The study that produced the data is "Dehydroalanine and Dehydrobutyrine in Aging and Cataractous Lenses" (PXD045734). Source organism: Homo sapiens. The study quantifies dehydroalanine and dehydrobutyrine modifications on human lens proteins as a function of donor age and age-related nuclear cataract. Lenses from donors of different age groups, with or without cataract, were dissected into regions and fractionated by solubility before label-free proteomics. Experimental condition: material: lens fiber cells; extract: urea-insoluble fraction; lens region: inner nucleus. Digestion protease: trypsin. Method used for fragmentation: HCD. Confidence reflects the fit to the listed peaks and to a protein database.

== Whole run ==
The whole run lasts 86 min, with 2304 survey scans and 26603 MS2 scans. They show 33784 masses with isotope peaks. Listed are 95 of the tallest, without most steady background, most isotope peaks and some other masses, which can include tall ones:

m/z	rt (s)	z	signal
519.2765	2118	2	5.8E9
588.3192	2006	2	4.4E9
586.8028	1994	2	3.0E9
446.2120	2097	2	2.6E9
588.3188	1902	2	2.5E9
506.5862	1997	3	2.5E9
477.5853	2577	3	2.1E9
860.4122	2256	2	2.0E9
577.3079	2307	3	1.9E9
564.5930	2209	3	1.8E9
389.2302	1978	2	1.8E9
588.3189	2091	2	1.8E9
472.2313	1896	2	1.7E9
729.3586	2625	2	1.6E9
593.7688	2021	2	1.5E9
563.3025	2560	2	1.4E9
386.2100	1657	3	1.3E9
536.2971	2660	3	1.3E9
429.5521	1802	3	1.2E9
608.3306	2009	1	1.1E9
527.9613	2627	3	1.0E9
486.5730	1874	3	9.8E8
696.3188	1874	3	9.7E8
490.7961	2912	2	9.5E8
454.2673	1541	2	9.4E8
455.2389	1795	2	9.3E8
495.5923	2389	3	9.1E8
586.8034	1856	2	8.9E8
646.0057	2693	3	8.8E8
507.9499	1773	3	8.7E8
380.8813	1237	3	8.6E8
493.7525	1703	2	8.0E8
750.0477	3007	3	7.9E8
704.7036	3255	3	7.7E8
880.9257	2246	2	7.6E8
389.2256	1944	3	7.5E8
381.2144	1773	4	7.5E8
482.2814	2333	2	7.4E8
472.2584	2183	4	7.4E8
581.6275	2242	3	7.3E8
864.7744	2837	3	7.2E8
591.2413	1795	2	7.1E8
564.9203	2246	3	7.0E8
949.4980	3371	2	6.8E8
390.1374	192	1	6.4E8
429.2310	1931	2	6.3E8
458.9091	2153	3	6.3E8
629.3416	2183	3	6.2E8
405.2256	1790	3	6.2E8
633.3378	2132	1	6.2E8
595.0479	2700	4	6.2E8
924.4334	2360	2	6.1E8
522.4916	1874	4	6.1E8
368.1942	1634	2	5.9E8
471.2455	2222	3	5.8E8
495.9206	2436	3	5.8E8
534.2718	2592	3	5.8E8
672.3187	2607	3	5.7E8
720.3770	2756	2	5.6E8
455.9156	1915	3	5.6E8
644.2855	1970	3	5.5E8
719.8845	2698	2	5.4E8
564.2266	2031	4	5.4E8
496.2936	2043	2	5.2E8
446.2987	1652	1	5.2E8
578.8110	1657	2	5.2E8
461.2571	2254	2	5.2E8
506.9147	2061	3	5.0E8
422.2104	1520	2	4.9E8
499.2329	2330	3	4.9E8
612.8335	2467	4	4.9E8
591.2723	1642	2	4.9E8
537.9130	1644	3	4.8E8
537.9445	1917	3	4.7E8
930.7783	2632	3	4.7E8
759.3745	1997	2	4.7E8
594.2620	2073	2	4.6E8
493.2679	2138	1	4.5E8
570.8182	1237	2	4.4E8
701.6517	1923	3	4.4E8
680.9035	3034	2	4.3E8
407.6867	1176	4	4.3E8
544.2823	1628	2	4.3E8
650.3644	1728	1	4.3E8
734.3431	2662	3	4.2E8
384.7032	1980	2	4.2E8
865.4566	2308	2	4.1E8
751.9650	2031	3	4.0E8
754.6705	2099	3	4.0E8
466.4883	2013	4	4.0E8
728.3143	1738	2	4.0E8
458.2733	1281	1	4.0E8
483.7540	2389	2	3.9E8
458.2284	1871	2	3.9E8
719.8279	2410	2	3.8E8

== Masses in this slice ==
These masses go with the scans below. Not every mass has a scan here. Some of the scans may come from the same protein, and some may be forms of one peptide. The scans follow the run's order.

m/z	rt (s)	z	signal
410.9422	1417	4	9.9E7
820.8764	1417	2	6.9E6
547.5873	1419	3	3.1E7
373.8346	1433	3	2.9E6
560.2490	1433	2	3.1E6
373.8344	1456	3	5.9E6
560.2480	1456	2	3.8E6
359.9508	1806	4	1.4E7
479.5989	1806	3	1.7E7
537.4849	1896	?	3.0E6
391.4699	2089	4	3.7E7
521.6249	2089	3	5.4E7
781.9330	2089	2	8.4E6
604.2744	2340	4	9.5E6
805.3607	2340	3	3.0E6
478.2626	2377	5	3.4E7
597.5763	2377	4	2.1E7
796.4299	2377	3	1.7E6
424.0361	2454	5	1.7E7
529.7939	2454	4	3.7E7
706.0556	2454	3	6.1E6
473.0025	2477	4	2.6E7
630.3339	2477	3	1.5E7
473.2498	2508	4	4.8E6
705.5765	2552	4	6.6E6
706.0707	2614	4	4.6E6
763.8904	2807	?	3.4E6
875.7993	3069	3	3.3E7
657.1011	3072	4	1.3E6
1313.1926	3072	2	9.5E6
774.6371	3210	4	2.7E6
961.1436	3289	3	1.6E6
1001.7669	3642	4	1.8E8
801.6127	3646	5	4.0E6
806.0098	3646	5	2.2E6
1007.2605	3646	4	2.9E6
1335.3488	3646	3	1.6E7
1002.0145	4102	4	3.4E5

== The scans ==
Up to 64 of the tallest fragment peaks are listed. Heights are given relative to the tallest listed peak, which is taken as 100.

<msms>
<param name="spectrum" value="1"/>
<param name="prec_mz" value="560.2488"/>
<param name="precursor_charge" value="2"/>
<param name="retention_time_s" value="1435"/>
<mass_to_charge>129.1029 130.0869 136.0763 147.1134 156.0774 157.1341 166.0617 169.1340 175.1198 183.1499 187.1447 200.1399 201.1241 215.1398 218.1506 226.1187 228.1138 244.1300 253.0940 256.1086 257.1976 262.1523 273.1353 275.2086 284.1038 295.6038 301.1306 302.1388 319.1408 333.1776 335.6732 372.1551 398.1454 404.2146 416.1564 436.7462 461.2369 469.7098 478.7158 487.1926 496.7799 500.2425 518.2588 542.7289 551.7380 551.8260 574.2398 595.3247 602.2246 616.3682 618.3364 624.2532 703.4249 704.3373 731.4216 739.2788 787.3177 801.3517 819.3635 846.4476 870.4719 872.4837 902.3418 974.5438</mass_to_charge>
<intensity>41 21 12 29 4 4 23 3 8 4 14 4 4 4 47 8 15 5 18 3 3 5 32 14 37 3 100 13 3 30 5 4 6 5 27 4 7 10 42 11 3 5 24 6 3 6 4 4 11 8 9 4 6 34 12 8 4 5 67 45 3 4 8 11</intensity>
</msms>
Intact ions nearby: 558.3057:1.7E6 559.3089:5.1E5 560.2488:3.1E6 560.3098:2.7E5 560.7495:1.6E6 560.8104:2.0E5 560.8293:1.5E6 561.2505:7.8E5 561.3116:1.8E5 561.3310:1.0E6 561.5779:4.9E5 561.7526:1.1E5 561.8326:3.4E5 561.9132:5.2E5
Proposed sequence: YHDWGGADAK - confident
Interpreted peaks: b2 301.1306 | y8 819.3635 | y2 218.1506 | y9 2+ 478.7158 | y1-H2O 129.1029 | y7 704.3373 | a2 273.1353 | y3 333.1776 | y1 147.1134 | b3 416.1564 | y6 518.2588 | y1-NH3 130.0869 | internal HD 253.0940 | imm(Y) 136.0763 | b9 2+ 487.1926 | y9-H2O 2+ 469.7098 | b8 902.3418 | y5 461.2369 | b3-H2O 398.1454 | y8-H2O 801.3517 | y4 404.2146 | y6-H2O 500.2425 | b7 787.3177 | y2-NH3 201.1241 | y2-H2O 200.1399 | p-NH3 2+ 551.7380
Likely interfering peptide: GRQYLLDKK (2+, m/z 560.83): y2 275.2086 | b5 618.3364 | b6 731.4216 | b7 846.4476 | b8 974.5438

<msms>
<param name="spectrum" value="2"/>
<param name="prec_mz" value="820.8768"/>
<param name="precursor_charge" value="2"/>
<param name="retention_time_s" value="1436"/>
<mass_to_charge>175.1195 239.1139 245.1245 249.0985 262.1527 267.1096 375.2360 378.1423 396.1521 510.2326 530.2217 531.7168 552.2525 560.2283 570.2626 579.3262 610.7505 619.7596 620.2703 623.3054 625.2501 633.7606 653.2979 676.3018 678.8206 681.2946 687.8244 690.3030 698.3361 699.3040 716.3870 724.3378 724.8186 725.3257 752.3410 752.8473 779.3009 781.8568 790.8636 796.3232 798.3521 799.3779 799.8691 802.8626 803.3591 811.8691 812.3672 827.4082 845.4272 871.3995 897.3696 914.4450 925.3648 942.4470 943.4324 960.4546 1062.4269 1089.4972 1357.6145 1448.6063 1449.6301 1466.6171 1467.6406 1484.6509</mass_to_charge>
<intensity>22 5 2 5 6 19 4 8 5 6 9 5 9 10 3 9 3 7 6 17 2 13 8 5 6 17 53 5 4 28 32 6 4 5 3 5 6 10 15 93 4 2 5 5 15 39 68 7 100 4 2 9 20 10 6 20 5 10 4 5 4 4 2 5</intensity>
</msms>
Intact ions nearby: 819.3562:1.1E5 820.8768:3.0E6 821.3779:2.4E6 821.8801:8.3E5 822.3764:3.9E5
Proposed sequence: HEERQ[+0.9840]DEHGFISR - confident
Interpreted peaks: y7 845.4272 | b6 796.3232 | p-NH3 2+ 812.3672 | y11 2+ 687.8244 | p-H2O 2+ 811.8691 | y6 716.3870 | y1 175.1195 | b7 925.3648 | y8 960.4546 | b2 267.1096 | y10 2+ 623.3054 | b5 681.2946 | b10 2+ 633.7606 | y8-H2O 942.4470 | y9 1089.4972 | b9 2+ 560.2283 | y5 579.3262 | b4 552.2525 | internal ERQ[+0.9840]D 530.2217 | a5 653.2979 | b3-H2O 378.1423 | y2 262.1527 | y11-H2O 2+ 678.8206 | y8-NH3 943.4324 | b6-NH3 779.3009 | b11 2+ 690.3030 | a2 239.1139 | b3 396.1521 | b12-H2O 2+ 13C 725.3257 | b8 2+ 531.7168 | y12 2+ 13C 752.8473 | b2-H2O 249.0985 | b8 1062.4269 | y11-NH3 1357.6145 | b12-H2O 2+ 724.8186 | y3 375.2360 | y12 2+ 752.3410 | y2-NH3 245.1245 | b10-NH3 2+ 625.2501 | a7 897.3696

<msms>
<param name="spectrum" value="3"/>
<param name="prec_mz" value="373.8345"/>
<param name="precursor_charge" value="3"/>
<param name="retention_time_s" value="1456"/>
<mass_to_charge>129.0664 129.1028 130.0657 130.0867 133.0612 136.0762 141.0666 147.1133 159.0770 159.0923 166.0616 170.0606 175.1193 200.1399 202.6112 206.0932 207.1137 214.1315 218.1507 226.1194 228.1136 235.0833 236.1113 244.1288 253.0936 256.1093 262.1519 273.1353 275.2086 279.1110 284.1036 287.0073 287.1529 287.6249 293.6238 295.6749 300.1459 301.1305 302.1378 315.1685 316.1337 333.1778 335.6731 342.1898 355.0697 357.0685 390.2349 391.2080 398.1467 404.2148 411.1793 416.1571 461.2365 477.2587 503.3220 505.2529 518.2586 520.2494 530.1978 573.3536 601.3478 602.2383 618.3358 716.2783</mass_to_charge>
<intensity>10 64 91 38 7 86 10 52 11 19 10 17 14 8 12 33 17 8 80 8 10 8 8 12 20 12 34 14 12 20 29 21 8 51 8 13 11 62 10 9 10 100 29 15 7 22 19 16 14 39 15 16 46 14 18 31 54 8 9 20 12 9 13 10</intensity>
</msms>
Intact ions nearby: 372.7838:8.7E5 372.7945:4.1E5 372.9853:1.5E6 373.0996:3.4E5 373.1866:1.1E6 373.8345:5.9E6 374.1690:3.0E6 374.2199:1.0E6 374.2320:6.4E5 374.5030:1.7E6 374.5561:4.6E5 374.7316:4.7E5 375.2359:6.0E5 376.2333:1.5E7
Same neutral mass as scan 1, in a different charge state and at about the same time. Recurring here: scan 1's b2, b3, y1, y2, y3, y4, y5 and y6.
Proposed sequence: YHDWGGADAK - confident
Interpreted peaks: y3 333.1778 | imm(Y) 136.0762 | y2 218.1507 | y1-H2O 129.1028 | b2 301.1305 | y6 518.2586 | y1 147.1133 | y5 461.2365 | y4 404.2148 | y1-NH3 130.0867 | internal HD 253.0936 | imm(W) 159.0923 | b3 416.1571 | a2 273.1353 | b3-H2O 398.1467 | y4 2+ 202.6112 | internal GA 129.0664 | b6 716.2783 | y3-H2O 315.1685 | b4 602.2383 | y2-H2O 200.1399
Likely interfering peptide: GRQYLLDKK (3+, m/z 374.22): b2 214.1315 | y2 275.2086 | b3 342.1898 | y3 390.2349 | y4 503.3220 | b4 505.2529 | b5 618.3358

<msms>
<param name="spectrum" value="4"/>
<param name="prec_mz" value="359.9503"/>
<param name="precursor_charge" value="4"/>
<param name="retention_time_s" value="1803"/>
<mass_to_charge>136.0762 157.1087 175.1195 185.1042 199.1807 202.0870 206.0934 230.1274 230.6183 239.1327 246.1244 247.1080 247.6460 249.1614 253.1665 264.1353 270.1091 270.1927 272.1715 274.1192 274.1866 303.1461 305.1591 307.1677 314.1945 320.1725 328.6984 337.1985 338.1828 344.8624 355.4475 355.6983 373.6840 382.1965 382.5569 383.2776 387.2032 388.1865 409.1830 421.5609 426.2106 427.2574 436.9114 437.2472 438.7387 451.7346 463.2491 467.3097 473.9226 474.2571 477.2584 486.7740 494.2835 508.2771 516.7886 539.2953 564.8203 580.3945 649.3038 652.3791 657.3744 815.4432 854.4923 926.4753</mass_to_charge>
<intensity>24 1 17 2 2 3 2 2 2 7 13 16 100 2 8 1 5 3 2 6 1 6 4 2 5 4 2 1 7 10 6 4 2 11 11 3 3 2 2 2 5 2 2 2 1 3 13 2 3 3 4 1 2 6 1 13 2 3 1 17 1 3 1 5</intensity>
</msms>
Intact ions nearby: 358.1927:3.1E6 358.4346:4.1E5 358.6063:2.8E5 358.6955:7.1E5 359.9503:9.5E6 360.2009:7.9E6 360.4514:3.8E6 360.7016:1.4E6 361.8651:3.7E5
Proposed sequence: QYLLRPGDYRR - confident
Interpreted peaks: y3 2+ 247.6460 | imm(Y) 136.0762 | y1 175.1195 | b8-H2O 2+ 463.2491 | y6 2+ 382.1965 | y9 3+ 382.5569 | y8 3+ 344.8624 | y3-NH3 2+ 239.1327 | b2-H2O 274.1192 | y8-NH3 2+ 508.2771 | p-H2O 4+ 355.4475 | b8-NH3 926.4753 | y2-NH3 314.1945 | internal PGD 270.1091 | internal RPGD 426.2106 | y3-NH3 477.2584 | internal YR 320.1725 | y4 2+ 305.1591 | p-H2O 4+ 13C 355.6983 | internal LLR 383.2776 | b3-H2O 387.2032 | y7-NH3 2+ 451.7346 | internal LR 270.1927 | y10 3+ 13C 437.2472 | y9-NH3 2+ 564.8203 | y10 3+ 436.9114 | y3 494.2835 | b5-H2O 2+ 328.6984 | b10 3+ 421.5609 | b3-NH3 388.1865 | y6-NH3 2+ 373.6840 | y7 3+ 307.1677 | y8 2+ 516.7886 | y1-H2O 157.1087 | a2 264.1353 | y5-NH3 649.3038 | b5-NH3 657.3744

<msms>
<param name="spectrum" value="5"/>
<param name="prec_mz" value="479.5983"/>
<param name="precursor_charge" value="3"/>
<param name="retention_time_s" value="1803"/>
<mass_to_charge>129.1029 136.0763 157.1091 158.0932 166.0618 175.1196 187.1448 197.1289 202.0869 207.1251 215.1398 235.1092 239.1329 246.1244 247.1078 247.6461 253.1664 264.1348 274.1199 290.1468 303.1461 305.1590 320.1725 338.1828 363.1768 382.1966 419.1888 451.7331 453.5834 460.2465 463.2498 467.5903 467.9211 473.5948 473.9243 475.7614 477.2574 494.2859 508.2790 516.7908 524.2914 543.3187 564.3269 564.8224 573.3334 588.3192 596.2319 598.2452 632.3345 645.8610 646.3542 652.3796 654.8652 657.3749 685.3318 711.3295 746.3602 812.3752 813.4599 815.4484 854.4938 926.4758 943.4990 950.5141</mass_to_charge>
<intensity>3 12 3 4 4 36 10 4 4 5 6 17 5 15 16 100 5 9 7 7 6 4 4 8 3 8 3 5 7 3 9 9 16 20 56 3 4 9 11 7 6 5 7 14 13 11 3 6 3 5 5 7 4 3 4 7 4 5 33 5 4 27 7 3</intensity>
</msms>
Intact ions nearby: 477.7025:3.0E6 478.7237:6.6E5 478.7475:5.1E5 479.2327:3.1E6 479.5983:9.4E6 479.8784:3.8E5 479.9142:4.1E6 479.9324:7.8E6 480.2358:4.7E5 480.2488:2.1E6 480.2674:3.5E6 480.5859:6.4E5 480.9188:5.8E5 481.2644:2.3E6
The same neutral mass as scan 4, in a different charge state and at about the same time. The peaks in common include scan 4's y1, y3, y3 2+, y4 2+, y6 2+ and y8 2+.
Proposed sequence: QYLLRPGDYRR - confident
Interpreted peaks: y3 2+ 247.6461 | p-NH3 3+ 473.9243 | y1 175.1196 | b8-NH3 926.4758 | p-H2O 3+ 473.5948 | y9-NH3 2+ 564.8224 | y9 2+ 573.3334 | imm(Y) 136.0763 | y8-NH3 2+ 508.2790 | a2 264.1348 | b8-H2O 2+ 463.2498 | y3 494.2859 | y6 2+ 382.1966 | b8 943.4990 | y9-H2O 2+ 564.3269 | b2-H2O 274.1199 | y8 2+ 516.7908 | y10-H2O 2+ 645.8610 | y10-NH3 2+ 646.3542 | y3-NH3 2+ 239.1329 | y7-NH3 2+ 451.7331 | y10 2+ 654.8652 | y3-NH3 477.2574 | y4 2+ 305.1590 | y1-NH3 158.0932 | y6-NH3 746.3602 | internal YR 320.1725 | b5-NH3 657.3749 | y7 2+ 460.2465 | y1-H2O 157.1091

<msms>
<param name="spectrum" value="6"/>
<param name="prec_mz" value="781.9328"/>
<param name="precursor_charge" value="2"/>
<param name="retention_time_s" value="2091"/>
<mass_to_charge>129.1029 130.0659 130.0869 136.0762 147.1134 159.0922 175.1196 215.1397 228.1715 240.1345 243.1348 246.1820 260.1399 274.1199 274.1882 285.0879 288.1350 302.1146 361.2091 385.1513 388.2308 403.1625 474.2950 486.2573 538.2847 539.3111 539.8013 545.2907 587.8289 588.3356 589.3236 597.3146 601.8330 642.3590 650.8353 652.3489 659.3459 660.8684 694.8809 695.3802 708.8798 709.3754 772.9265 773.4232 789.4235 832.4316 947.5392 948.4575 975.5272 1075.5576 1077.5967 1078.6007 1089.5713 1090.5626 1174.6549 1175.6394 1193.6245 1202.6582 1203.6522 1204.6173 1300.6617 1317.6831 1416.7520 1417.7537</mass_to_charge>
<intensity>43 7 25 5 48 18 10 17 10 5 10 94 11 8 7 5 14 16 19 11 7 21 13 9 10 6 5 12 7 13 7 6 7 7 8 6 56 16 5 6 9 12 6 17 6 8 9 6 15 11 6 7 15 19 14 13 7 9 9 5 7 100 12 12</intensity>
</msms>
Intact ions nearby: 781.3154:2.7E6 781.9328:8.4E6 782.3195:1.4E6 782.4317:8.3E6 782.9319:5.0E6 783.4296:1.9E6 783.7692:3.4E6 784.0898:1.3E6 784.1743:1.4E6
Proposed sequence: LEKDRFSVNLDVK - confident
Interpreted peaks: b11 1317.6831 | y2 246.1820 | b11 2+ 659.3459 | y1 147.1134 | y1-H2O 129.1029 | y1-NH3 130.0869 | y3 361.2091 | p-NH3 2+ 773.4232 | a2 215.1397 | y11 2+ 660.8684 | b9 1089.5713 | b8 975.5272 | a10 1174.6549 | y4 474.2950 | y5 588.3356 | b12 13C 1417.7537 | b9 2+ 545.2907 | b12 2+ 13C 709.3754 | b12 1416.7520 | b2 243.1348 | y2-H2O 228.1715 | b12 2+ 708.8798 | b4 486.2573 | b10 13C 1203.6522 | a8 947.5392 | b10 1202.6582 | b11-NH3 2+ 650.8353 | b10 2+ 601.8330 | b5 642.3590 | b11-NH3 1300.6617 | p-H2O 2+ 772.9265 | b6 789.4235 | y9 2+ 539.3111

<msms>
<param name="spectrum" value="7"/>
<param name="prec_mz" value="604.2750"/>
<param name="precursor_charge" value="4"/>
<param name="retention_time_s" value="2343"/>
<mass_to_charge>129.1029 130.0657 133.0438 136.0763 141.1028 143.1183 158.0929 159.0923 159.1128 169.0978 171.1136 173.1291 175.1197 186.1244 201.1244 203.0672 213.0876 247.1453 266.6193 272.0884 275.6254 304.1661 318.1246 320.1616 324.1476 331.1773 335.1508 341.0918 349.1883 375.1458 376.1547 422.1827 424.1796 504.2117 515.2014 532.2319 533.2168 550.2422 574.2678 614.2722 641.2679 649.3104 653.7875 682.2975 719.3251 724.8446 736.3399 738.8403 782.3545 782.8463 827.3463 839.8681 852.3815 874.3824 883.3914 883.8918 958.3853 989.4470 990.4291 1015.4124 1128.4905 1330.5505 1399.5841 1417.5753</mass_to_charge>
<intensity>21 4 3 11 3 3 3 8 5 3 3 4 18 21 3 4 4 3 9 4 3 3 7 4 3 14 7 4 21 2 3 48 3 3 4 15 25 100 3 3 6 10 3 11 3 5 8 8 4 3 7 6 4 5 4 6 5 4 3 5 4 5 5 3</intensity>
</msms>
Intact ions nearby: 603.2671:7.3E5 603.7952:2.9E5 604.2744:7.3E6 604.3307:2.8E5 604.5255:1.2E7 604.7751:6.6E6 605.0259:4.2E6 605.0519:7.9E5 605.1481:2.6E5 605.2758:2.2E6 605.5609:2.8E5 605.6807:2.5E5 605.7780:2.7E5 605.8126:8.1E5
Proposed sequence: GKYPDYQHWMGLSDSVQSC[+57.0215]R - confident
Interpreted peaks: y4 550.2422 | y3 422.1827 | y4-NH3 533.2168 | b3 349.1883 | b2 186.1244 | y1 175.1197 | y4-H2O 532.2319 | b3-H2O 331.1773 | imm(Y) 136.0763 | b11 2+ 682.2975 | y5 649.3104 | y4-H2O 2+ 266.6193 | imm(W) 159.0923 | b12 2+ 738.8403 | y6 736.3399 | y2 335.1508 | internal PDYQHW 827.3463 | y2-NH3 318.1246 | b14 2+ 839.8681 | internal PDYQH 641.2679 | b15 2+ 13C 883.8918 | b15-H2O 2+ 874.3824 | internal SD 203.0672 | b15 2+ 883.3914 | internal LS-CO 173.1291 | b13 2+ 782.3545 | b8 989.4470 | internal PD 213.0876 | b7 852.3815 | b10 2+ 653.7875 | y1-NH3 158.0929 | y4 2+ 275.6254 | b2-NH3 169.0978 | internal PDYQ 504.2117 | imm(C(cam)) 133.0438 | internal HW 324.1476 | internal GL-CO 143.1183 | internal LS 201.1244 | internal GL 171.1136 | y6-NH3 719.3251

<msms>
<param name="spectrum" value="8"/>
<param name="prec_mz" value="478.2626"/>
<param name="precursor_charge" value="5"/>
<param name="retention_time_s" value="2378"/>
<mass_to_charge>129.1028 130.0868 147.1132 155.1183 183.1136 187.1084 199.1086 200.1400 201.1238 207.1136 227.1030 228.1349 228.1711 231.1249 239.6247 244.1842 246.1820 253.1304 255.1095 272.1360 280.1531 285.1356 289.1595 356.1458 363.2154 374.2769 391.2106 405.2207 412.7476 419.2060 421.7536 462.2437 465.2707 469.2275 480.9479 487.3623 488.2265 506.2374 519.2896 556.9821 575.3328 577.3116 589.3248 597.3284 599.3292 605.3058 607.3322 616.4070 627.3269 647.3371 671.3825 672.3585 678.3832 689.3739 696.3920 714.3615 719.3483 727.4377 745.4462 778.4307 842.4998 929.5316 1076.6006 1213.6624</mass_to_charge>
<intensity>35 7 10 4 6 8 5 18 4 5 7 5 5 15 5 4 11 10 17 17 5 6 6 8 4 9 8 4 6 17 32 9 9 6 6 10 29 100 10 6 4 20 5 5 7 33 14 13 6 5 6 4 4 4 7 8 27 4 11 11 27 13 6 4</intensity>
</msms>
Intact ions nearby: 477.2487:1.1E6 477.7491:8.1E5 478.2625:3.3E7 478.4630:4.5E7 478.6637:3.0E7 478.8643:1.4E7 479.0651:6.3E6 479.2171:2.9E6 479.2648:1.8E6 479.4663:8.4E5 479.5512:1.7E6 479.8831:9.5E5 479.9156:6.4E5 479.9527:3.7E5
Proposed sequence: DRFSVNLDVKHFSPEELKVK - confident
Interpreted peaks: b4 506.2374 | y1-H2O 129.1028 | b5 605.3058 | y7 2+ 421.7536 | b4-H2O 488.2265 | y7 842.4998 | b6 719.3483 | a5 577.3116 | internal NL-CO 200.1400 | b2 272.1360 | b3 419.2060 | b2-NH3 255.1095 | y10 2+ 607.3322 | y8 929.5316 | y5 616.4070 | y6 745.4462 | y2 246.1820 | y13 2+ 778.4307 | y13 3+ 519.2896 | y4 487.3623 | y1 147.1132 | y8 2+ 465.2707 | y3 374.2769 | internal PEE 356.1458 | internal SV 187.1084 | a3 391.2106 | internal PE 227.1030 | y1-NH3 130.0868 | internal PEELKV 696.3920 | internal PEEL 469.2275 | y11 2+ 671.3825 | y12 3+ 480.9479 | y7-H2O 2+ 412.7476 | y9 1076.6006 | y14 3+ 556.9821 | internal HF 285.1356 | internal PEELK 597.3284 | internal NL 228.1349 | y2-H2O 228.1711 | internal PE-CO 199.1086 | b11-H2O 2+ 647.3371 | y4 2+ 244.1842 | y10 1213.6624 | y10 3+ 405.2207 | y6-H2O 727.4377

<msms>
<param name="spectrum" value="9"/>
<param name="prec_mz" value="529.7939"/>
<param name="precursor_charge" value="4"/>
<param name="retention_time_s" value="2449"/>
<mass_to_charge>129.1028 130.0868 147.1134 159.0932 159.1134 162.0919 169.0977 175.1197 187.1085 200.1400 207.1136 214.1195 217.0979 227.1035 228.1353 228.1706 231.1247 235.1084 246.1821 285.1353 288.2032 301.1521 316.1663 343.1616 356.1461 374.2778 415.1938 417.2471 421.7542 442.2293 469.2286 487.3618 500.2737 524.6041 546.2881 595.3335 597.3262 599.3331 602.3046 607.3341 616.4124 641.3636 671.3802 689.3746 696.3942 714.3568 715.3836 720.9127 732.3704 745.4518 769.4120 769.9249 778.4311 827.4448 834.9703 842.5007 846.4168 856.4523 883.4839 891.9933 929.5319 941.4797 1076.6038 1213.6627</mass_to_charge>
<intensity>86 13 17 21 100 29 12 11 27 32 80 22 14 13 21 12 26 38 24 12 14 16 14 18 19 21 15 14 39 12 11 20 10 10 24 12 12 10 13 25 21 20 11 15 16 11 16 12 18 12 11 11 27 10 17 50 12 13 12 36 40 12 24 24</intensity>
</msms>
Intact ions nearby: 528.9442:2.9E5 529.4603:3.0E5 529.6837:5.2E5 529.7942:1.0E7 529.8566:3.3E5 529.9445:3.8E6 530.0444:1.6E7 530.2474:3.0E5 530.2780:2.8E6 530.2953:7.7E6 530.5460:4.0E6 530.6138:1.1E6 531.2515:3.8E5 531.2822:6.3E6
Against scan 8, the neutral mass is about 271.13 Da lighter. Shared peaks include that scan's y7, y7 2+, y8, y9, y10, y10 2+, y11 2+ and y13 2+. Shifted by that mass: scan 8's b4 to 235.1084 (b2 here).
Proposed sequence: FSVNLDVKHFSPEELKVK - confident
Interpreted peaks: internal SV-CO 159.1134 | y1-H2O 129.1028 | a2 207.1136 | y7 842.5007 | y8 929.5319 | y7 2+ 421.7542 | b2 235.1084 | y15 2+ 891.9933 | internal NL-CO 200.1400 | y13 2+ 778.4311 | internal SV 187.1085 | y10 2+ 607.3341 | y2 246.1821 | y10 1213.6627 | y9 1076.6038 | internal VN 214.1195 | y3 374.2778 | internal NL 228.1353 | y4 487.3618 | internal PEE 356.1461 | internal NLD 343.1616 | y1 147.1134 | y14 2+ 834.9703 | internal SVN 301.1521 | internal PEELKV 696.3942 | b2-H2O 217.0979 | b3-H2O 316.1663 | y1-NH3 130.0868 | internal PE 227.1035 | y2-H2O 228.1706 | internal SV-H2O 169.0977 | y6 745.4518 | internal VNLD 442.2293 | y12 2+ 720.9127 | internal PEELK 597.3262 | y15-NH3 2+ 883.4839 | internal HF 285.1353 | internal PEEL 469.2286 | y11 2+ 671.3802 | internal EELK 500.2737

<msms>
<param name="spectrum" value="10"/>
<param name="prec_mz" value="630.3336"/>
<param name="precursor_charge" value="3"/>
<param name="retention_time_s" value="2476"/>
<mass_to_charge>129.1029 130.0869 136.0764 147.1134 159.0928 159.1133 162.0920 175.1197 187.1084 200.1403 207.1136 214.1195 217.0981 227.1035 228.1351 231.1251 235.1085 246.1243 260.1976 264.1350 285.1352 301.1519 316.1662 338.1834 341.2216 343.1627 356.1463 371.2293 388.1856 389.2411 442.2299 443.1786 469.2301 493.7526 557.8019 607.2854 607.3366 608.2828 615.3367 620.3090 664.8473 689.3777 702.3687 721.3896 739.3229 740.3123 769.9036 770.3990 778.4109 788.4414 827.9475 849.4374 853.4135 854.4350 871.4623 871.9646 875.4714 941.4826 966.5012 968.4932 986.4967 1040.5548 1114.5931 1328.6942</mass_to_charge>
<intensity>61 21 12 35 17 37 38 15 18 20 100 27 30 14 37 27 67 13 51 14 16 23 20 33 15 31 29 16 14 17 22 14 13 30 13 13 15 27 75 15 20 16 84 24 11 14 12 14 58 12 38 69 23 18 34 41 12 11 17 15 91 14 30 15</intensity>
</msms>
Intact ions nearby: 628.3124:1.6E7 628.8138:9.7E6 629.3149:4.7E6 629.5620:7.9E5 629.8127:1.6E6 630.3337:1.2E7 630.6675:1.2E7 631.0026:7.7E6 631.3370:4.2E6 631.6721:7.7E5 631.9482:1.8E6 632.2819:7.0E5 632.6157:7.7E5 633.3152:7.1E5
Compared with scan 9, the neutral mass is about 227.17 Da lighter. Shared peaks include scan 9's b2 and y1. Moved by the same mass: scan 9's y4 to 260.1976 (y2 here), y7 to 615.3367 (y5 here), y8 to 702.3687 (y6 here), y9 to 849.4374 (y7 here), y10 to 986.4967 (y8 here).
Proposed sequence: FSVNLDVKHFSPEELK - confident
Interpreted peaks: a2 207.1136 | y8 986.4967 | y6 702.3687 | y5 615.3367 | y7 849.4374 | b2 235.1085 | y1-H2O 129.1029 | y13 2+ 778.4109 | y2 260.1976 | y15 2+ 13C 871.9646 | y14 2+ 827.9475 | internal SV-CO 159.1133 | internal NL 228.1351 | y1 147.1134 | y15 2+ 871.4623 | internal NLD 343.1627 | y8 2+ 493.7526 | b2-H2O 217.0981 | y9 1114.5931 | internal PEE 356.1463 | internal VN 214.1195 | y12 2+ 721.3896 | internal SVN 301.1519 | internal VNLD 442.2299 | y1-NH3 130.0869 | internal NL-CO 200.1403 | b3-H2O 316.1662 | y11 2+ 664.8473 | internal SV 187.1084 | y3 389.2411 | internal HF 285.1352 | y3-H2O 371.2293 | y11 1328.6942 | y10 2+ 607.3366 | y8-H2O 968.4932 | internal PE 227.1035 | b9 1040.5548 | y13-NH3 2+ 13C 770.3990 | internal SPEE 443.1786 | internal PEEL 469.2301 | y9 2+ 557.8019 | y13-NH3 2+ 769.9036

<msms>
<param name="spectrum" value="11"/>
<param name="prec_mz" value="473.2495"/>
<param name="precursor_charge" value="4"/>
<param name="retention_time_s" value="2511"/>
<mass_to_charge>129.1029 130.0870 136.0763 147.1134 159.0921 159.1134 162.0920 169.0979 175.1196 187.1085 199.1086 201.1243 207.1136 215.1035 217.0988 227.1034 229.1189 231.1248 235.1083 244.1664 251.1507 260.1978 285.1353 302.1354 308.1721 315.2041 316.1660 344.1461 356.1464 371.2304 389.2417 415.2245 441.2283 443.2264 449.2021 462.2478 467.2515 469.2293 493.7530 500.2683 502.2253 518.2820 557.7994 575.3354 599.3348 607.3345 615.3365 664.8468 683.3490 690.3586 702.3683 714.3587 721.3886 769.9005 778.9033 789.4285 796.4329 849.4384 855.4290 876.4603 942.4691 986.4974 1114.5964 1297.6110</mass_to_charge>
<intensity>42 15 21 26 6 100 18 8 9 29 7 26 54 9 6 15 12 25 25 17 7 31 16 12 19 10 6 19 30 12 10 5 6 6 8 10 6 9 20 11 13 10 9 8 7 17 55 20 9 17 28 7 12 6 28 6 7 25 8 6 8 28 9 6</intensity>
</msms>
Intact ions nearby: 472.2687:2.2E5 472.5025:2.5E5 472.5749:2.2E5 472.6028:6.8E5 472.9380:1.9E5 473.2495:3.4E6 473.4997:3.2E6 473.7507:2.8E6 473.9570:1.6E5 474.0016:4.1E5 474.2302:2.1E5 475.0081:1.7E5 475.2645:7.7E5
Compared with scan 10, this peptide measures about 0.99 Da heavier. Recurring here: that scan's y7, y8, y8 2+, y9, y9 2+, y10 2+, y11 2+ and y12 2+. Shifted by that mass, divided by the ion's charge: that scan's y13 2+ to 778.9033.
Proposed sequence: FSVN[+0.9840]LDVKHFSPEELK - confident
Interpreted peaks: internal SV-CO 159.1134 | y5 615.3365 | a2 207.1136 | y1-H2O 129.1029 | y2 260.1978 | internal PEE 356.1464 | internal SV 187.1085 | y6 702.3683 | y8 986.4974 | y13 2+ 778.9033 | internal N[+0.9840]L-CO 201.1243 | y1 147.1134 | b2 235.1083 | y7 849.4384 | y8 2+ 493.7530 | y11 2+ 664.8468 | y5 2+ 308.1721 | internal N[+0.9840]LD 344.1461 | y10 2+ 607.3345 | internal HF 285.1353 | y1-NH3 130.0870 | internal PE 227.1034 | y12 2+ 721.3886 | internal N[+0.9840]L 229.1189 | internal SVN[+0.9840] 302.1354 | y3-H2O 371.2304 | y4-H2O 500.2683 | y3 389.2417 | y4 518.2820 | internal PEEL 469.2293 | y9 2+ 557.7994 | internal VN[+0.9840] 215.1035 | y9 1114.5964 | internal SV-H2O 169.0979 | b4 449.2021 | internal PE-CO 199.1086 | y13-H2O 2+ 769.9005 | b3-H2O 316.1660 | b2-H2O 217.0988

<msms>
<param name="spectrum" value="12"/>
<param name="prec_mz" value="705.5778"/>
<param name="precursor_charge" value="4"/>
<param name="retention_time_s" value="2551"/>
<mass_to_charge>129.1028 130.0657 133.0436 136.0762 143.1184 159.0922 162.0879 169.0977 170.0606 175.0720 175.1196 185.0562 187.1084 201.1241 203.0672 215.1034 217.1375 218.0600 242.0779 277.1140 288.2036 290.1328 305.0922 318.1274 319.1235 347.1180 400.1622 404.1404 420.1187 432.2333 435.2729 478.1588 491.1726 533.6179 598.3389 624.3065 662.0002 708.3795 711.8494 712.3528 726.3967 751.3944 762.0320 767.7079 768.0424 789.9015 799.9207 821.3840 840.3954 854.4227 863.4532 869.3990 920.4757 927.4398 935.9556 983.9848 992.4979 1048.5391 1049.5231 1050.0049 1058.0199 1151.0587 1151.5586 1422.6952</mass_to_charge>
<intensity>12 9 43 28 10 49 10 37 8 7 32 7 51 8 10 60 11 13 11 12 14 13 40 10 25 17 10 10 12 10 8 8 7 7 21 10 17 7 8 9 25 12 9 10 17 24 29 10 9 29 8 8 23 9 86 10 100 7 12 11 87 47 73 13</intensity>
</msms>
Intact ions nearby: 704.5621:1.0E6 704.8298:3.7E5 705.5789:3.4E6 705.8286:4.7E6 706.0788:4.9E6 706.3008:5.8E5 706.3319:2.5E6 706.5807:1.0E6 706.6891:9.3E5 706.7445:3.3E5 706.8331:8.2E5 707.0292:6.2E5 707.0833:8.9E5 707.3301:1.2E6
Proposed sequence: VDSGC[+57.0215]WMLYERPNYQGHQYFLR - confident
Interpreted peaks: y15 2+ 992.4979 | y16 2+ 1058.0199 | y14 2+ 935.9556 | y17 2+ 13C 1151.5586 | b2 215.1034 | a2 187.1084 | imm(W) 159.0922 | y17 2+ 1151.0587 | imm(C(cam)) 133.0436 | internal SGC[+57.0215] 305.0922 | y1 175.1196 | y13 2+ 854.4227 | imm(Y) 136.0762 | y5 726.3967 | internal C[+57.0215]W-CO 319.1235 | y12 2+ 789.9015 | y7 920.4757 | y4 598.3389 | y15 3+ 662.0002 | internal C[+57.0215]W 347.1180 | y17 3+ 13C 768.0424 | y2 288.2036 | internal WM-CO 290.1328 | y11 1422.6952 | internal GC[+57.0215] 218.0600 | internal DSGC[+57.0215] 420.1187 | internal DS 203.0672 | internal GC[+57.0215]W 404.1404 | y17 3+ 767.7079 | y15-NH3 2+ 983.9848 | y14 3+ 624.3065 | internal WM 318.1274 | y6 2+ 432.2333 | y14-NH3 2+ 927.4398 | y11 2+ 13C 712.3528 | internal C[+57.0215]WM 478.1588 | y3 435.2729 | y11 2+ 711.8494 | y6 863.4532 | internal SGC[+57.0215]W 491.1726 | internal DS-H2O 185.0562 | y8 1048.5391 | internal DS-CO 175.0720

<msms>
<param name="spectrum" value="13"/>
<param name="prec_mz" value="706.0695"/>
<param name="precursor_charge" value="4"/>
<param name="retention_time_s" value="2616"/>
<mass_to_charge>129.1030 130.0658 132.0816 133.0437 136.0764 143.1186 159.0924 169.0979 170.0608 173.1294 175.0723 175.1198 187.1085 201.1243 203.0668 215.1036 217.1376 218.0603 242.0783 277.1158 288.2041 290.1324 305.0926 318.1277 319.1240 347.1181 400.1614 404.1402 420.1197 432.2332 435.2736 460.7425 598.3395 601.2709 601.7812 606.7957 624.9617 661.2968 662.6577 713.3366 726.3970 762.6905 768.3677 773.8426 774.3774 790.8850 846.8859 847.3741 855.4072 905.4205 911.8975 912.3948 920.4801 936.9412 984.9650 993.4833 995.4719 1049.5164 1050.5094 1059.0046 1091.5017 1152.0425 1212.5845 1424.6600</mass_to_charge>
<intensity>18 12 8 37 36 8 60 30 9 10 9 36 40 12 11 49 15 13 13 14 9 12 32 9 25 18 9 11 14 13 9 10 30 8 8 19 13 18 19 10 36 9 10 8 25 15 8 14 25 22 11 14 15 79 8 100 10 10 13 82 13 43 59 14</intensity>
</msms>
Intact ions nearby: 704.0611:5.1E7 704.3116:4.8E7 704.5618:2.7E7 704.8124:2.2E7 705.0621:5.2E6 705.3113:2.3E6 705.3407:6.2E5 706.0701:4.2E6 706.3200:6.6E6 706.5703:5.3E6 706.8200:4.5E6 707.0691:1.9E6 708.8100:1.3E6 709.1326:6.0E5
Against scan 12, this peptide measures about 1.97 Da heavier. Shared peaks include that scan's b2, y1, y2, y3, y4, y5, y6 2+ and y7. Moved by the same mass, divided by the ion's charge: that scan's y11 to 1424.6600, y12 2+ to 790.8850, y13 2+ to 855.4072, y14 2+ to 936.9412, y14 3+ to 624.9617.
Proposed sequence: VDSGC[+57.0215]WMLYERPN[+0.9840]YQ[+0.9840]GHQYFLR - confident
Interpreted peaks: y15 2+ 993.4833 | y16 2+ 1059.0046 | y14 2+ 936.9412 | imm(W) 159.0924 | y9 1212.5845 | b2 215.1036 | y17 2+ 1152.0425 | a2 187.1085 | imm(C(cam)) 133.0437 | y5 726.3970 | imm(Y) 136.0764 | y1 175.1198 | internal SGC[+57.0215] 305.0926 | y4 598.3395 | internal C[+57.0215]W-CO 319.1240 | y13 2+ 855.4072 | y9 2+ 606.7957 | y15 3+ 662.6577 | internal C[+57.0215]W 347.1181 | y7 920.4801 | y12 2+ 790.8850 | internal DSGC[+57.0215] 420.1197 | y11 1424.6600 | y6 2+ 432.2332 | y14 3+ 624.9617 | internal GC[+57.0215] 218.0603 | internal WM-CO 290.1324 | internal GC[+57.0215]W 404.1402 | internal DS 203.0668 | y7 2+ 460.7425 | y8 1049.5164 | y17 3+ 768.3677 | internal WM 318.1277 | internal DS-CO 175.0723 | y2 288.2041 | y3 435.2736 | y15-NH3 2+ 984.9650

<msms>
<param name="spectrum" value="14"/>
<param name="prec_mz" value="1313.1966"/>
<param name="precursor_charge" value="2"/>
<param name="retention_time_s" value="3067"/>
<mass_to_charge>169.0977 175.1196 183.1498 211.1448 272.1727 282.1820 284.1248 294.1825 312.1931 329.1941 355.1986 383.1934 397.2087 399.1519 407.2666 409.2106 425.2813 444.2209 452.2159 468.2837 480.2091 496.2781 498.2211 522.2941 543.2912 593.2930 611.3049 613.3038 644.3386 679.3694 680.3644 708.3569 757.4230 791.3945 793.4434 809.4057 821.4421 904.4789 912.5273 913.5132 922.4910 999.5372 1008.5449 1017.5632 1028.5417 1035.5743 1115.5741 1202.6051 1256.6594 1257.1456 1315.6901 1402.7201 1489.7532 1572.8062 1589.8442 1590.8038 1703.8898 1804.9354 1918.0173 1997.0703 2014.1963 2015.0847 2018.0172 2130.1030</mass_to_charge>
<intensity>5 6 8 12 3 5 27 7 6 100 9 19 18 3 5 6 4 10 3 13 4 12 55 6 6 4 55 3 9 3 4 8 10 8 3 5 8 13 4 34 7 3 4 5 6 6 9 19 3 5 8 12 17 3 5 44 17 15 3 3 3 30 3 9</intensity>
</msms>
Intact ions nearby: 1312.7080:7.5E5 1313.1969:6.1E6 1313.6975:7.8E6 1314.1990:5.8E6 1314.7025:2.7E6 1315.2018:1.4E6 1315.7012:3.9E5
Proposed sequence: IPADVDPLTITSSLSSDGVLTVN[+0.9840]GPR - probable
Interpreted peaks: y3 329.1941 | b6 611.3049 | internal PADVD 498.2211 | y16 1590.8038 | y9 913.5132 | y20 2015.0847 | internal PAD 284.1248 | internal PADV 383.1934 | y12 1202.6051 | b4 397.2087 | y15 1489.7532 | y17 1703.8898 | y18 1804.9354 | b9-H2O 904.4789 | a5 468.2837 | y14 1402.7201 | b5 496.2781 | b2 211.1448 | y7 757.4230 | y4 444.2209 | y21 2130.1030 | y6 644.3386 | y11 1115.5741 | b7 708.3569 | b8 821.4421 | y13 1315.6901 | a2 183.1498 | internal PLT-H2O 294.1825 | b9 922.4910 | b10 1035.5743 | y10 1028.5417 | internal PLT 312.1931 | y1 175.1196 | y5 543.2912 | b3 282.1820 | internal PA 169.0977 | b10-H2O 1017.5632 | a7 680.3644 | b6-H2O 593.2930 | a8 793.4434 | y2 272.1727 | y20-H2O 1997.0703 | y19 1918.0173

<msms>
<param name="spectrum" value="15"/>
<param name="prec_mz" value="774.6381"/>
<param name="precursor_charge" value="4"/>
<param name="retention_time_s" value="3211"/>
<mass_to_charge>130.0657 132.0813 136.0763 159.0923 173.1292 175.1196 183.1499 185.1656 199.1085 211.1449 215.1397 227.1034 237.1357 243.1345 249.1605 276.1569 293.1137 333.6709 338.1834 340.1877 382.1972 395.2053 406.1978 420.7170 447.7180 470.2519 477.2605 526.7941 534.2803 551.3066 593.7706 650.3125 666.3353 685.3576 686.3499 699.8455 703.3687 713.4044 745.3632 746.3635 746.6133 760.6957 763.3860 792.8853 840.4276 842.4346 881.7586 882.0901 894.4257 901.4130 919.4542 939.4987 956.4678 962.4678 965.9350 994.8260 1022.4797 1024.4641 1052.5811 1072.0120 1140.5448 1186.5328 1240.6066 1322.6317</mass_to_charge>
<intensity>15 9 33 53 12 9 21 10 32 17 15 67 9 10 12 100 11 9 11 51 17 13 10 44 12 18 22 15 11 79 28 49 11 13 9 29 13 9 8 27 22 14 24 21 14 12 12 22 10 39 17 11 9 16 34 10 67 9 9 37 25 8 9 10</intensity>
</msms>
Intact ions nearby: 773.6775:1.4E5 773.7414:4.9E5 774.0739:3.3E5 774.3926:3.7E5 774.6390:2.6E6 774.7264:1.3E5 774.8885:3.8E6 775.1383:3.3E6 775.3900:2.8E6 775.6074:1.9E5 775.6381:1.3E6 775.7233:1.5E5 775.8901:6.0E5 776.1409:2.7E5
Proposed sequence: LPEIYSLHVLEGC[+57.0215]WVLYEMPN[+0.9840]YRGR - confident
Interpreted peaks: y4 2+ 276.1569 | y4 551.3066 | internal PE 227.1034 | y16 2+ 1022.4797 | imm(W) 159.0923 | b3 340.1877 | y10 2+ 650.3125 | y14 2+ 901.4130 | y17 2+ 1072.0120 | y15 2+ 965.9350 | imm(Y) 136.0763 | internal PE-CO 199.1085 | y11 2+ 699.8455 | y9 2+ 593.7706 | y6-NH3 746.3635 | y18 2+ 1140.5448 | y6 763.3860 | y21 3+ 13C 882.0901 | b8 2+ 477.2605 | y12 2+ 792.8853 | a2 183.1499 | b2 211.1449 | y6 2+ 382.1972 | y22 3+ 919.4542 | y23 3+ 962.4678 | internal EI-CO 215.1397 | b9 2+ 526.7941 | y18 3+ 760.6957 | b6-H2O 685.3576 | b6 703.3687 | y21 3+ 881.7586 | y7 2+ 447.7180 | y4-NH3 534.2803 | internal YE 293.1137 | internal SLH 338.1834 | y5 666.3353 | y24 3+ 994.8260 | internal EI 243.1345 | internal EIY 406.1978 | y7 894.4257 | internal HV 237.1357 | y5 2+ 333.6709 | b9 1052.5811 | y1 175.1196 | y20 2+ 1240.6066 | y9 1186.5328

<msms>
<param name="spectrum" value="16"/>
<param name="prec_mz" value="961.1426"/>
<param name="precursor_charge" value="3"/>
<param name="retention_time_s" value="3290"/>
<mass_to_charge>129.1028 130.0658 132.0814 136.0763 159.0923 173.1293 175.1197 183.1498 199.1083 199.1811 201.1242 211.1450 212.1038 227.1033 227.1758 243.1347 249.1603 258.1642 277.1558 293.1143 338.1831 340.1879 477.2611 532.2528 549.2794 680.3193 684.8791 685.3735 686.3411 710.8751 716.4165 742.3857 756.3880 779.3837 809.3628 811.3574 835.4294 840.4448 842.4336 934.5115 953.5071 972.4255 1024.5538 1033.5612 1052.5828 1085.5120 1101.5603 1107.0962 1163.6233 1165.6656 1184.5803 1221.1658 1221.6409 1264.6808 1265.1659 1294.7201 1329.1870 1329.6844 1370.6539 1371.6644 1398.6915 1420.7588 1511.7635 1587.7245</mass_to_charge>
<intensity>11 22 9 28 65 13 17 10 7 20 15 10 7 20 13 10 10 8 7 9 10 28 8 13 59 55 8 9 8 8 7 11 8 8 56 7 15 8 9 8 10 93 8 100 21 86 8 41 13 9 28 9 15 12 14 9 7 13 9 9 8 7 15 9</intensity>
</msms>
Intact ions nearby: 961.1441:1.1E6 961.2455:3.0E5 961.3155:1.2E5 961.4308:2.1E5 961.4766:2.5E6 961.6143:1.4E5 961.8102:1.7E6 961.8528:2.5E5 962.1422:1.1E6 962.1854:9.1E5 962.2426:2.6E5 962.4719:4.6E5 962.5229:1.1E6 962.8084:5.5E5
Compared with scan 15, the neutral mass is about 214.12 Da lighter. The peaks in common include scan 15's b2, b3, b8 2+, b9 and y1. Shifted by that mass: that scan's y6 to 549.2794 (y4 here), y7 to 680.3193 (y5 here), y9 to 972.4255 (y7 here).
Proposed sequence: LPEIYSLHVLEGC[+57.0215]WVLYEMPNYR - confident
Interpreted peaks: y7 972.4255 | y8 1085.5120 | imm(W) 159.0923 | y4 549.2794 | y6 809.3628 | y5 680.3193 | y9 1184.5803 | b3 340.1879 | imm(Y) 136.0763 | b9 1052.5828 | internal PE 227.1033 | y1 175.1197 | b13 1511.7635 | internal SL 201.1242 | y4-NH3 532.2528 | internal SL-CO 173.1293 | y2 338.1831 | a2 183.1498 | internal EI 243.1347 | internal IY-CO 249.1603 | b8 953.5071 | b2 211.1450 | b10 1165.6656 | y10 13C 1371.6644 | y10 1370.6539 | internal YE 293.1143 | y12 1587.7245 | b11 1294.7201 | b13 2+ 756.3880 | b8 2+ 477.2611 | b18 2+ 1101.5603 | internal PN 212.1038 | internal IY 277.1558 | internal PE-CO 199.1083

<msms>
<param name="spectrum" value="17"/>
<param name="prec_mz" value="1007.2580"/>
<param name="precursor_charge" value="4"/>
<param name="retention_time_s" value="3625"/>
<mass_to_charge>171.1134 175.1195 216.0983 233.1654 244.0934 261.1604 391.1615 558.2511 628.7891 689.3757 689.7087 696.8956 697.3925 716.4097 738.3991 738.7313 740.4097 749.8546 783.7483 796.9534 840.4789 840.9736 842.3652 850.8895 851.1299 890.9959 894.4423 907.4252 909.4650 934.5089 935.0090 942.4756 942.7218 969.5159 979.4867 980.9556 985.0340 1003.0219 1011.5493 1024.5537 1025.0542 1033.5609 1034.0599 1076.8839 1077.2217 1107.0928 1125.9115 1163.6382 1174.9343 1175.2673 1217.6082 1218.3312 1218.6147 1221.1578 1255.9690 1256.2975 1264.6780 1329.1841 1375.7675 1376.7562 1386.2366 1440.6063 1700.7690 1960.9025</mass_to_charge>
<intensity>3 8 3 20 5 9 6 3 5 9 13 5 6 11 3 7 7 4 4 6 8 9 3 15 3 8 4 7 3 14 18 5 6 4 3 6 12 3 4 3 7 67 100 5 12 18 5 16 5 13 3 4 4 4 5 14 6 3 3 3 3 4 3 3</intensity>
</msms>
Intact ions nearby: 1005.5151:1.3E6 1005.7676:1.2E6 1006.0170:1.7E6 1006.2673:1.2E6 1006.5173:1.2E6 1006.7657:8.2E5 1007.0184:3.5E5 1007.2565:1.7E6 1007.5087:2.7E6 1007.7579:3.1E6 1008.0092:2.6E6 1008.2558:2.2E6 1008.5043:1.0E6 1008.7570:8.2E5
Proposed sequence: LFDQFFGEHLLESDLFPTSTSLSPFYLRPPSFLR and a sodium ion in place of a proton (+21.982 Da), position not fixed by the fragments - probable
Interpreted peaks: y18 2+ 13C 1034.0599 | y18 2+ 1033.5609 | a2 233.1654 | y19 2+ 1107.0928 | y16 2+ 13C 935.0090 | y20 2+ 1163.6382 | b14 2+ 850.8895 | y32 3+ 13C 1256.2975 | y16 2+ 934.5089 | y18 3+ 13C 689.7087 | y30 3+ 13C 1175.2673 | y17 2+ 985.0340 | y28 3+ 13C 1077.2217 | y6 716.4097 | y14 2+ 13C 840.9736 | b2 261.1604 | y18 3+ 689.3757 | y15 2+ 890.9959 | y14 2+ 840.4789 | y1 175.1195 | y19 3+ 13C 738.7313 | b15 2+ 907.4252 | y18-NH3 2+ 1025.0542 | y12 2+ 740.4097 | internal FDQ 391.1615 | b16 2+ 980.9556 | y11 2+ 13C 697.3925 | y22 2+ 1264.6780 | y13 2+ 796.9534 | internal DQ 244.0934 | y29 3+ 1125.9115 | y11 2+ 696.8956 | y30 3+ 1174.9343 | y28 3+ 1076.8839 | y32 3+ 1255.9690 | b10 2+ 628.7891 | b12 2+ 749.8546 | y21 2+ 1221.1578 | y18-H2O 2+ 1024.5537 | internal DQ-CO 216.0983 | y11-NH3 1375.7675 | b14-NH3 2+ 842.3652 | y19 3+ 738.3991 | b14 1700.7690 | y31 3+ 1217.6082 | b16 1960.9025 | y23 2+ 1329.1841

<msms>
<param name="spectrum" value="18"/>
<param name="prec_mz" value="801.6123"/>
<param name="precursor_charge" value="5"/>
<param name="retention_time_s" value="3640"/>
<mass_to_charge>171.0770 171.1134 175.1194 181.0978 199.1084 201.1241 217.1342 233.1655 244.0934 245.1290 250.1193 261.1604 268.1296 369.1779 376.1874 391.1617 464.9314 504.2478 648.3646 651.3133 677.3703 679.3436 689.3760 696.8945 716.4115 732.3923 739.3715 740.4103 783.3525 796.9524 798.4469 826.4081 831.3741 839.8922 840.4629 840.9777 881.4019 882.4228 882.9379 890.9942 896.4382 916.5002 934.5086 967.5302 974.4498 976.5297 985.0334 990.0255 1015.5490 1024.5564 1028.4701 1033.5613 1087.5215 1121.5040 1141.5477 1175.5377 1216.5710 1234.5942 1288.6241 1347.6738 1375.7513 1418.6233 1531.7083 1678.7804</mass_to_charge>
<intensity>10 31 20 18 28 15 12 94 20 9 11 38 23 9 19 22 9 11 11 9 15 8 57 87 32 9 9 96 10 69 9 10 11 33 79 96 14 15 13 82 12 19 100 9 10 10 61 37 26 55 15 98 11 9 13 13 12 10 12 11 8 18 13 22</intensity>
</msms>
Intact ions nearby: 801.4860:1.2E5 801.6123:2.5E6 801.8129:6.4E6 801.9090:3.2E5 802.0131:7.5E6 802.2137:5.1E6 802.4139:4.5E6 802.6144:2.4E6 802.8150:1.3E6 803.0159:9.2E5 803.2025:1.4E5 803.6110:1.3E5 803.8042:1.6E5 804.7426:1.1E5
Compared with scan 17, this peptide measures about 21.98 Da lighter. Recurring here: scan 17's y12 2+, y13 2+, y14 2+, y15 2+, y16 2+, y17 2+, y18 2+ and y18 3+. Moved by the same mass, divided by the ion's charge: that scan's b14 to 1678.7804, b14 2+ to 839.8922, b15 2+ to 896.4382.
Proposed sequence: LFDQFFGEHLLESDLFPTSTSLSPFYLRPPSFLR - confident
Interpreted peaks: y16 2+ 934.5086 | y18 2+ 1033.5613 | y12 2+ 740.4103 | a2 233.1655 | y11 2+ 696.8945 | y15 2+ 890.9942 | y14 2+ 840.4629 | y13 2+ 796.9524 | y17 2+ 985.0334 | y18 3+ 689.3760 | y18-H2O 2+ 1024.5564 | b2 261.1604 | b14 2+ 839.8922 | y6 716.4115 | internal PT-CO 171.1134 | internal PT 199.1084 | b14 1678.7804 | internal FDQ 391.1617 | internal DQ 244.0934 | y1 175.1194 | b3 376.1874 | internal PT-H2O 181.0978 | internal SL 201.1241 | b10-H2O 1216.5710 | internal FP-CO 217.1342 | b15 2+ 896.4382 | b14-NH3 2+ 831.3741 | b4 504.2478 | b11 1347.6738 | y10 2+ 648.3646 | b10 1234.5942 | internal FP 245.1290 | b5 651.3133 | y11 3+ 464.9314 | b9 1121.5040 | y11-NH3 1375.7513

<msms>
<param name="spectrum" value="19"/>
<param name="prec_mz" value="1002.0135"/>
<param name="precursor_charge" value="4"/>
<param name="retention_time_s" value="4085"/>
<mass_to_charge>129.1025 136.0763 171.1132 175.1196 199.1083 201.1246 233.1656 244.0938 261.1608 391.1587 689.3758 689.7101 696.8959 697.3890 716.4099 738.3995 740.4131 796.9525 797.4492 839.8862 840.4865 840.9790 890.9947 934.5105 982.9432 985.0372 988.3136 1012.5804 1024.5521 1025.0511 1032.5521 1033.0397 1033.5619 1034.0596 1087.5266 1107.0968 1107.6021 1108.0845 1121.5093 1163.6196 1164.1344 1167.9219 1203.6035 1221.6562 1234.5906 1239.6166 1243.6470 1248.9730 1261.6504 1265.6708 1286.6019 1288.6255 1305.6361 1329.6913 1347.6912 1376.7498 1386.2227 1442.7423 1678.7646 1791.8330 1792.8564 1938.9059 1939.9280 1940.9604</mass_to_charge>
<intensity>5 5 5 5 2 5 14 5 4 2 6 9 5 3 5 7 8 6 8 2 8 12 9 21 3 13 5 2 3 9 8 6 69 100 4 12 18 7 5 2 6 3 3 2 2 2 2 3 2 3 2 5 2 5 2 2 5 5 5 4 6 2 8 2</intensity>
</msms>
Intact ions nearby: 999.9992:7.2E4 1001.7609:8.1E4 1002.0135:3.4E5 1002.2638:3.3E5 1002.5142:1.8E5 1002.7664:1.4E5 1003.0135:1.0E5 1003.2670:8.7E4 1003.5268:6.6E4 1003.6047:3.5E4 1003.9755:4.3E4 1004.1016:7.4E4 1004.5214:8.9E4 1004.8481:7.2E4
Proposed sequence: no peptide assigned

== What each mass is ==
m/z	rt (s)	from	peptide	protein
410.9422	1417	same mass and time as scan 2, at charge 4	HEERQ[+0.9840]DEHGFISR	CRYAB
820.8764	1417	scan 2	HEERQ[+0.9840]DEHGFISR	CRYAB
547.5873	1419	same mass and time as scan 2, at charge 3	HEERQ[+0.9840]DEHGFISR	CRYAB
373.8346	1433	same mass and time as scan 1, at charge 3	YHDWGGADAK	CRYGA
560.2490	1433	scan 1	YHDWGGADAK	CRYGA
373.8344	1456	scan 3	YHDWGGADAK	CRYGA
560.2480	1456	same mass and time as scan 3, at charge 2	YHDWGGADAK	CRYGA
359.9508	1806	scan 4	QYLLRPGDYRR	CRYGA
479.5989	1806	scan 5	QYLLRPGDYRR	CRYGA
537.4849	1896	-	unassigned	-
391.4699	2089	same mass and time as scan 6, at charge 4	LEKDRFSVNLDVK	CRYAB
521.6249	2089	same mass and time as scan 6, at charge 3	LEKDRFSVNLDVK	CRYAB
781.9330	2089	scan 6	LEKDRFSVNLDVK	CRYAB
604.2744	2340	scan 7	GKYPDYQHWMGLSDSVQSC[+57.0215]R	CRYGA
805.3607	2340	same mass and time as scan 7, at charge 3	GKYPDYQHWMGLSDSVQSC[+57.0215]R	CRYGA
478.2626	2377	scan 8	DRFSVNLDVKHFSPEELKVK	CRYAB
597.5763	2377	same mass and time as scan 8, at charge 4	DRFSVNLDVKHFSPEELKVK	CRYAB
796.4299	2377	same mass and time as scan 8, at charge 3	DRFSVNLDVKHFSPEELKVK	CRYAB
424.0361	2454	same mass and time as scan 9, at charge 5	FSVNLDVKHFSPEELKVK	CRYAB
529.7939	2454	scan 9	FSVNLDVKHFSPEELKVK	CRYAB
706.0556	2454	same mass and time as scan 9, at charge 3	FSVNLDVKHFSPEELKVK	CRYAB
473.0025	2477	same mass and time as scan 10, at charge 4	FSVNLDVKHFSPEELK	CRYAB
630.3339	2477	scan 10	FSVNLDVKHFSPEELK	CRYAB
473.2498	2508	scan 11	FSVN[+0.9840]LDVKHFSPEELK	CRYAB
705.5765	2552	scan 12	VDSGC[+57.0215]WMLYERPNYQGHQYFLR	CRYGA
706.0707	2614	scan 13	VDSGC[+57.0215]WMLYERPN[+0.9840]YQ[+0.9840]GHQYFLR	CRYGA
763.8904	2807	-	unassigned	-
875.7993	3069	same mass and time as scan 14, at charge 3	IPADVDPLTITSSLSSDGVLTVN[+0.9840]GPR	CRYAB
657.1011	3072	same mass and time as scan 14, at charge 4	IPADVDPLTITSSLSSDGVLTVN[+0.9840]GPR	CRYAB
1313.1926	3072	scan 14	IPADVDPLTITSSLSSDGVLTVN[+0.9840]GPR	CRYAB
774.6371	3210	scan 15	LPEIYSLHVLEGC[+57.0215]WVLYEMPN[+0.9840]YRGR	CRYGA
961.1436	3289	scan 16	LPEIYSLHVLEGC[+57.0215]WVLYEMPNYR	CRYGA
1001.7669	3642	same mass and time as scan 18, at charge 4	LFDQFFGEHLLESDLFPTSTSLSPFYLRPPSFLR	CRYAB
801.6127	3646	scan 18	LFDQFFGEHLLESDLFPTSTSLSPFYLRPPSFLR	CRYAB
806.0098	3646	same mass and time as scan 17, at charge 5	LFDQFFGEHLLESDLFPTSTSLSPFYLRPPSFLR + a sodium ion in place of a proton (+21.982 Da) (site open)	CRYAB
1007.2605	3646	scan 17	LFDQFFGEHLLESDLFPTSTSLSPFYLRPPSFLR with a sodium ion in place of a proton (+21.982 Da); the site is not settled	CRYAB
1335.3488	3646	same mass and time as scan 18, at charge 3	LFDQFFGEHLLESDLFPTSTSLSPFYLRPPSFLR	CRYAB
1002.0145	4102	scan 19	unassigned	-

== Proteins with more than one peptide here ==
- Scans 1, 3, 4, 5, 7, 12, 13, 15 and 16: 6 peptides of Gamma-crystallin A (CRYGA, P11844). These scans cover residues 38-59, 61-80 and 118-163 of its 174 residues.
- Scans 2, 6, 8, 9, 10, 11, 14, 17 and 18: 7 peptides of Alpha-crystallin B chain (CRYAB, P02511). These scans cover residues 23-56, 70-92, 104-116 and 124-149 of its 175 residues.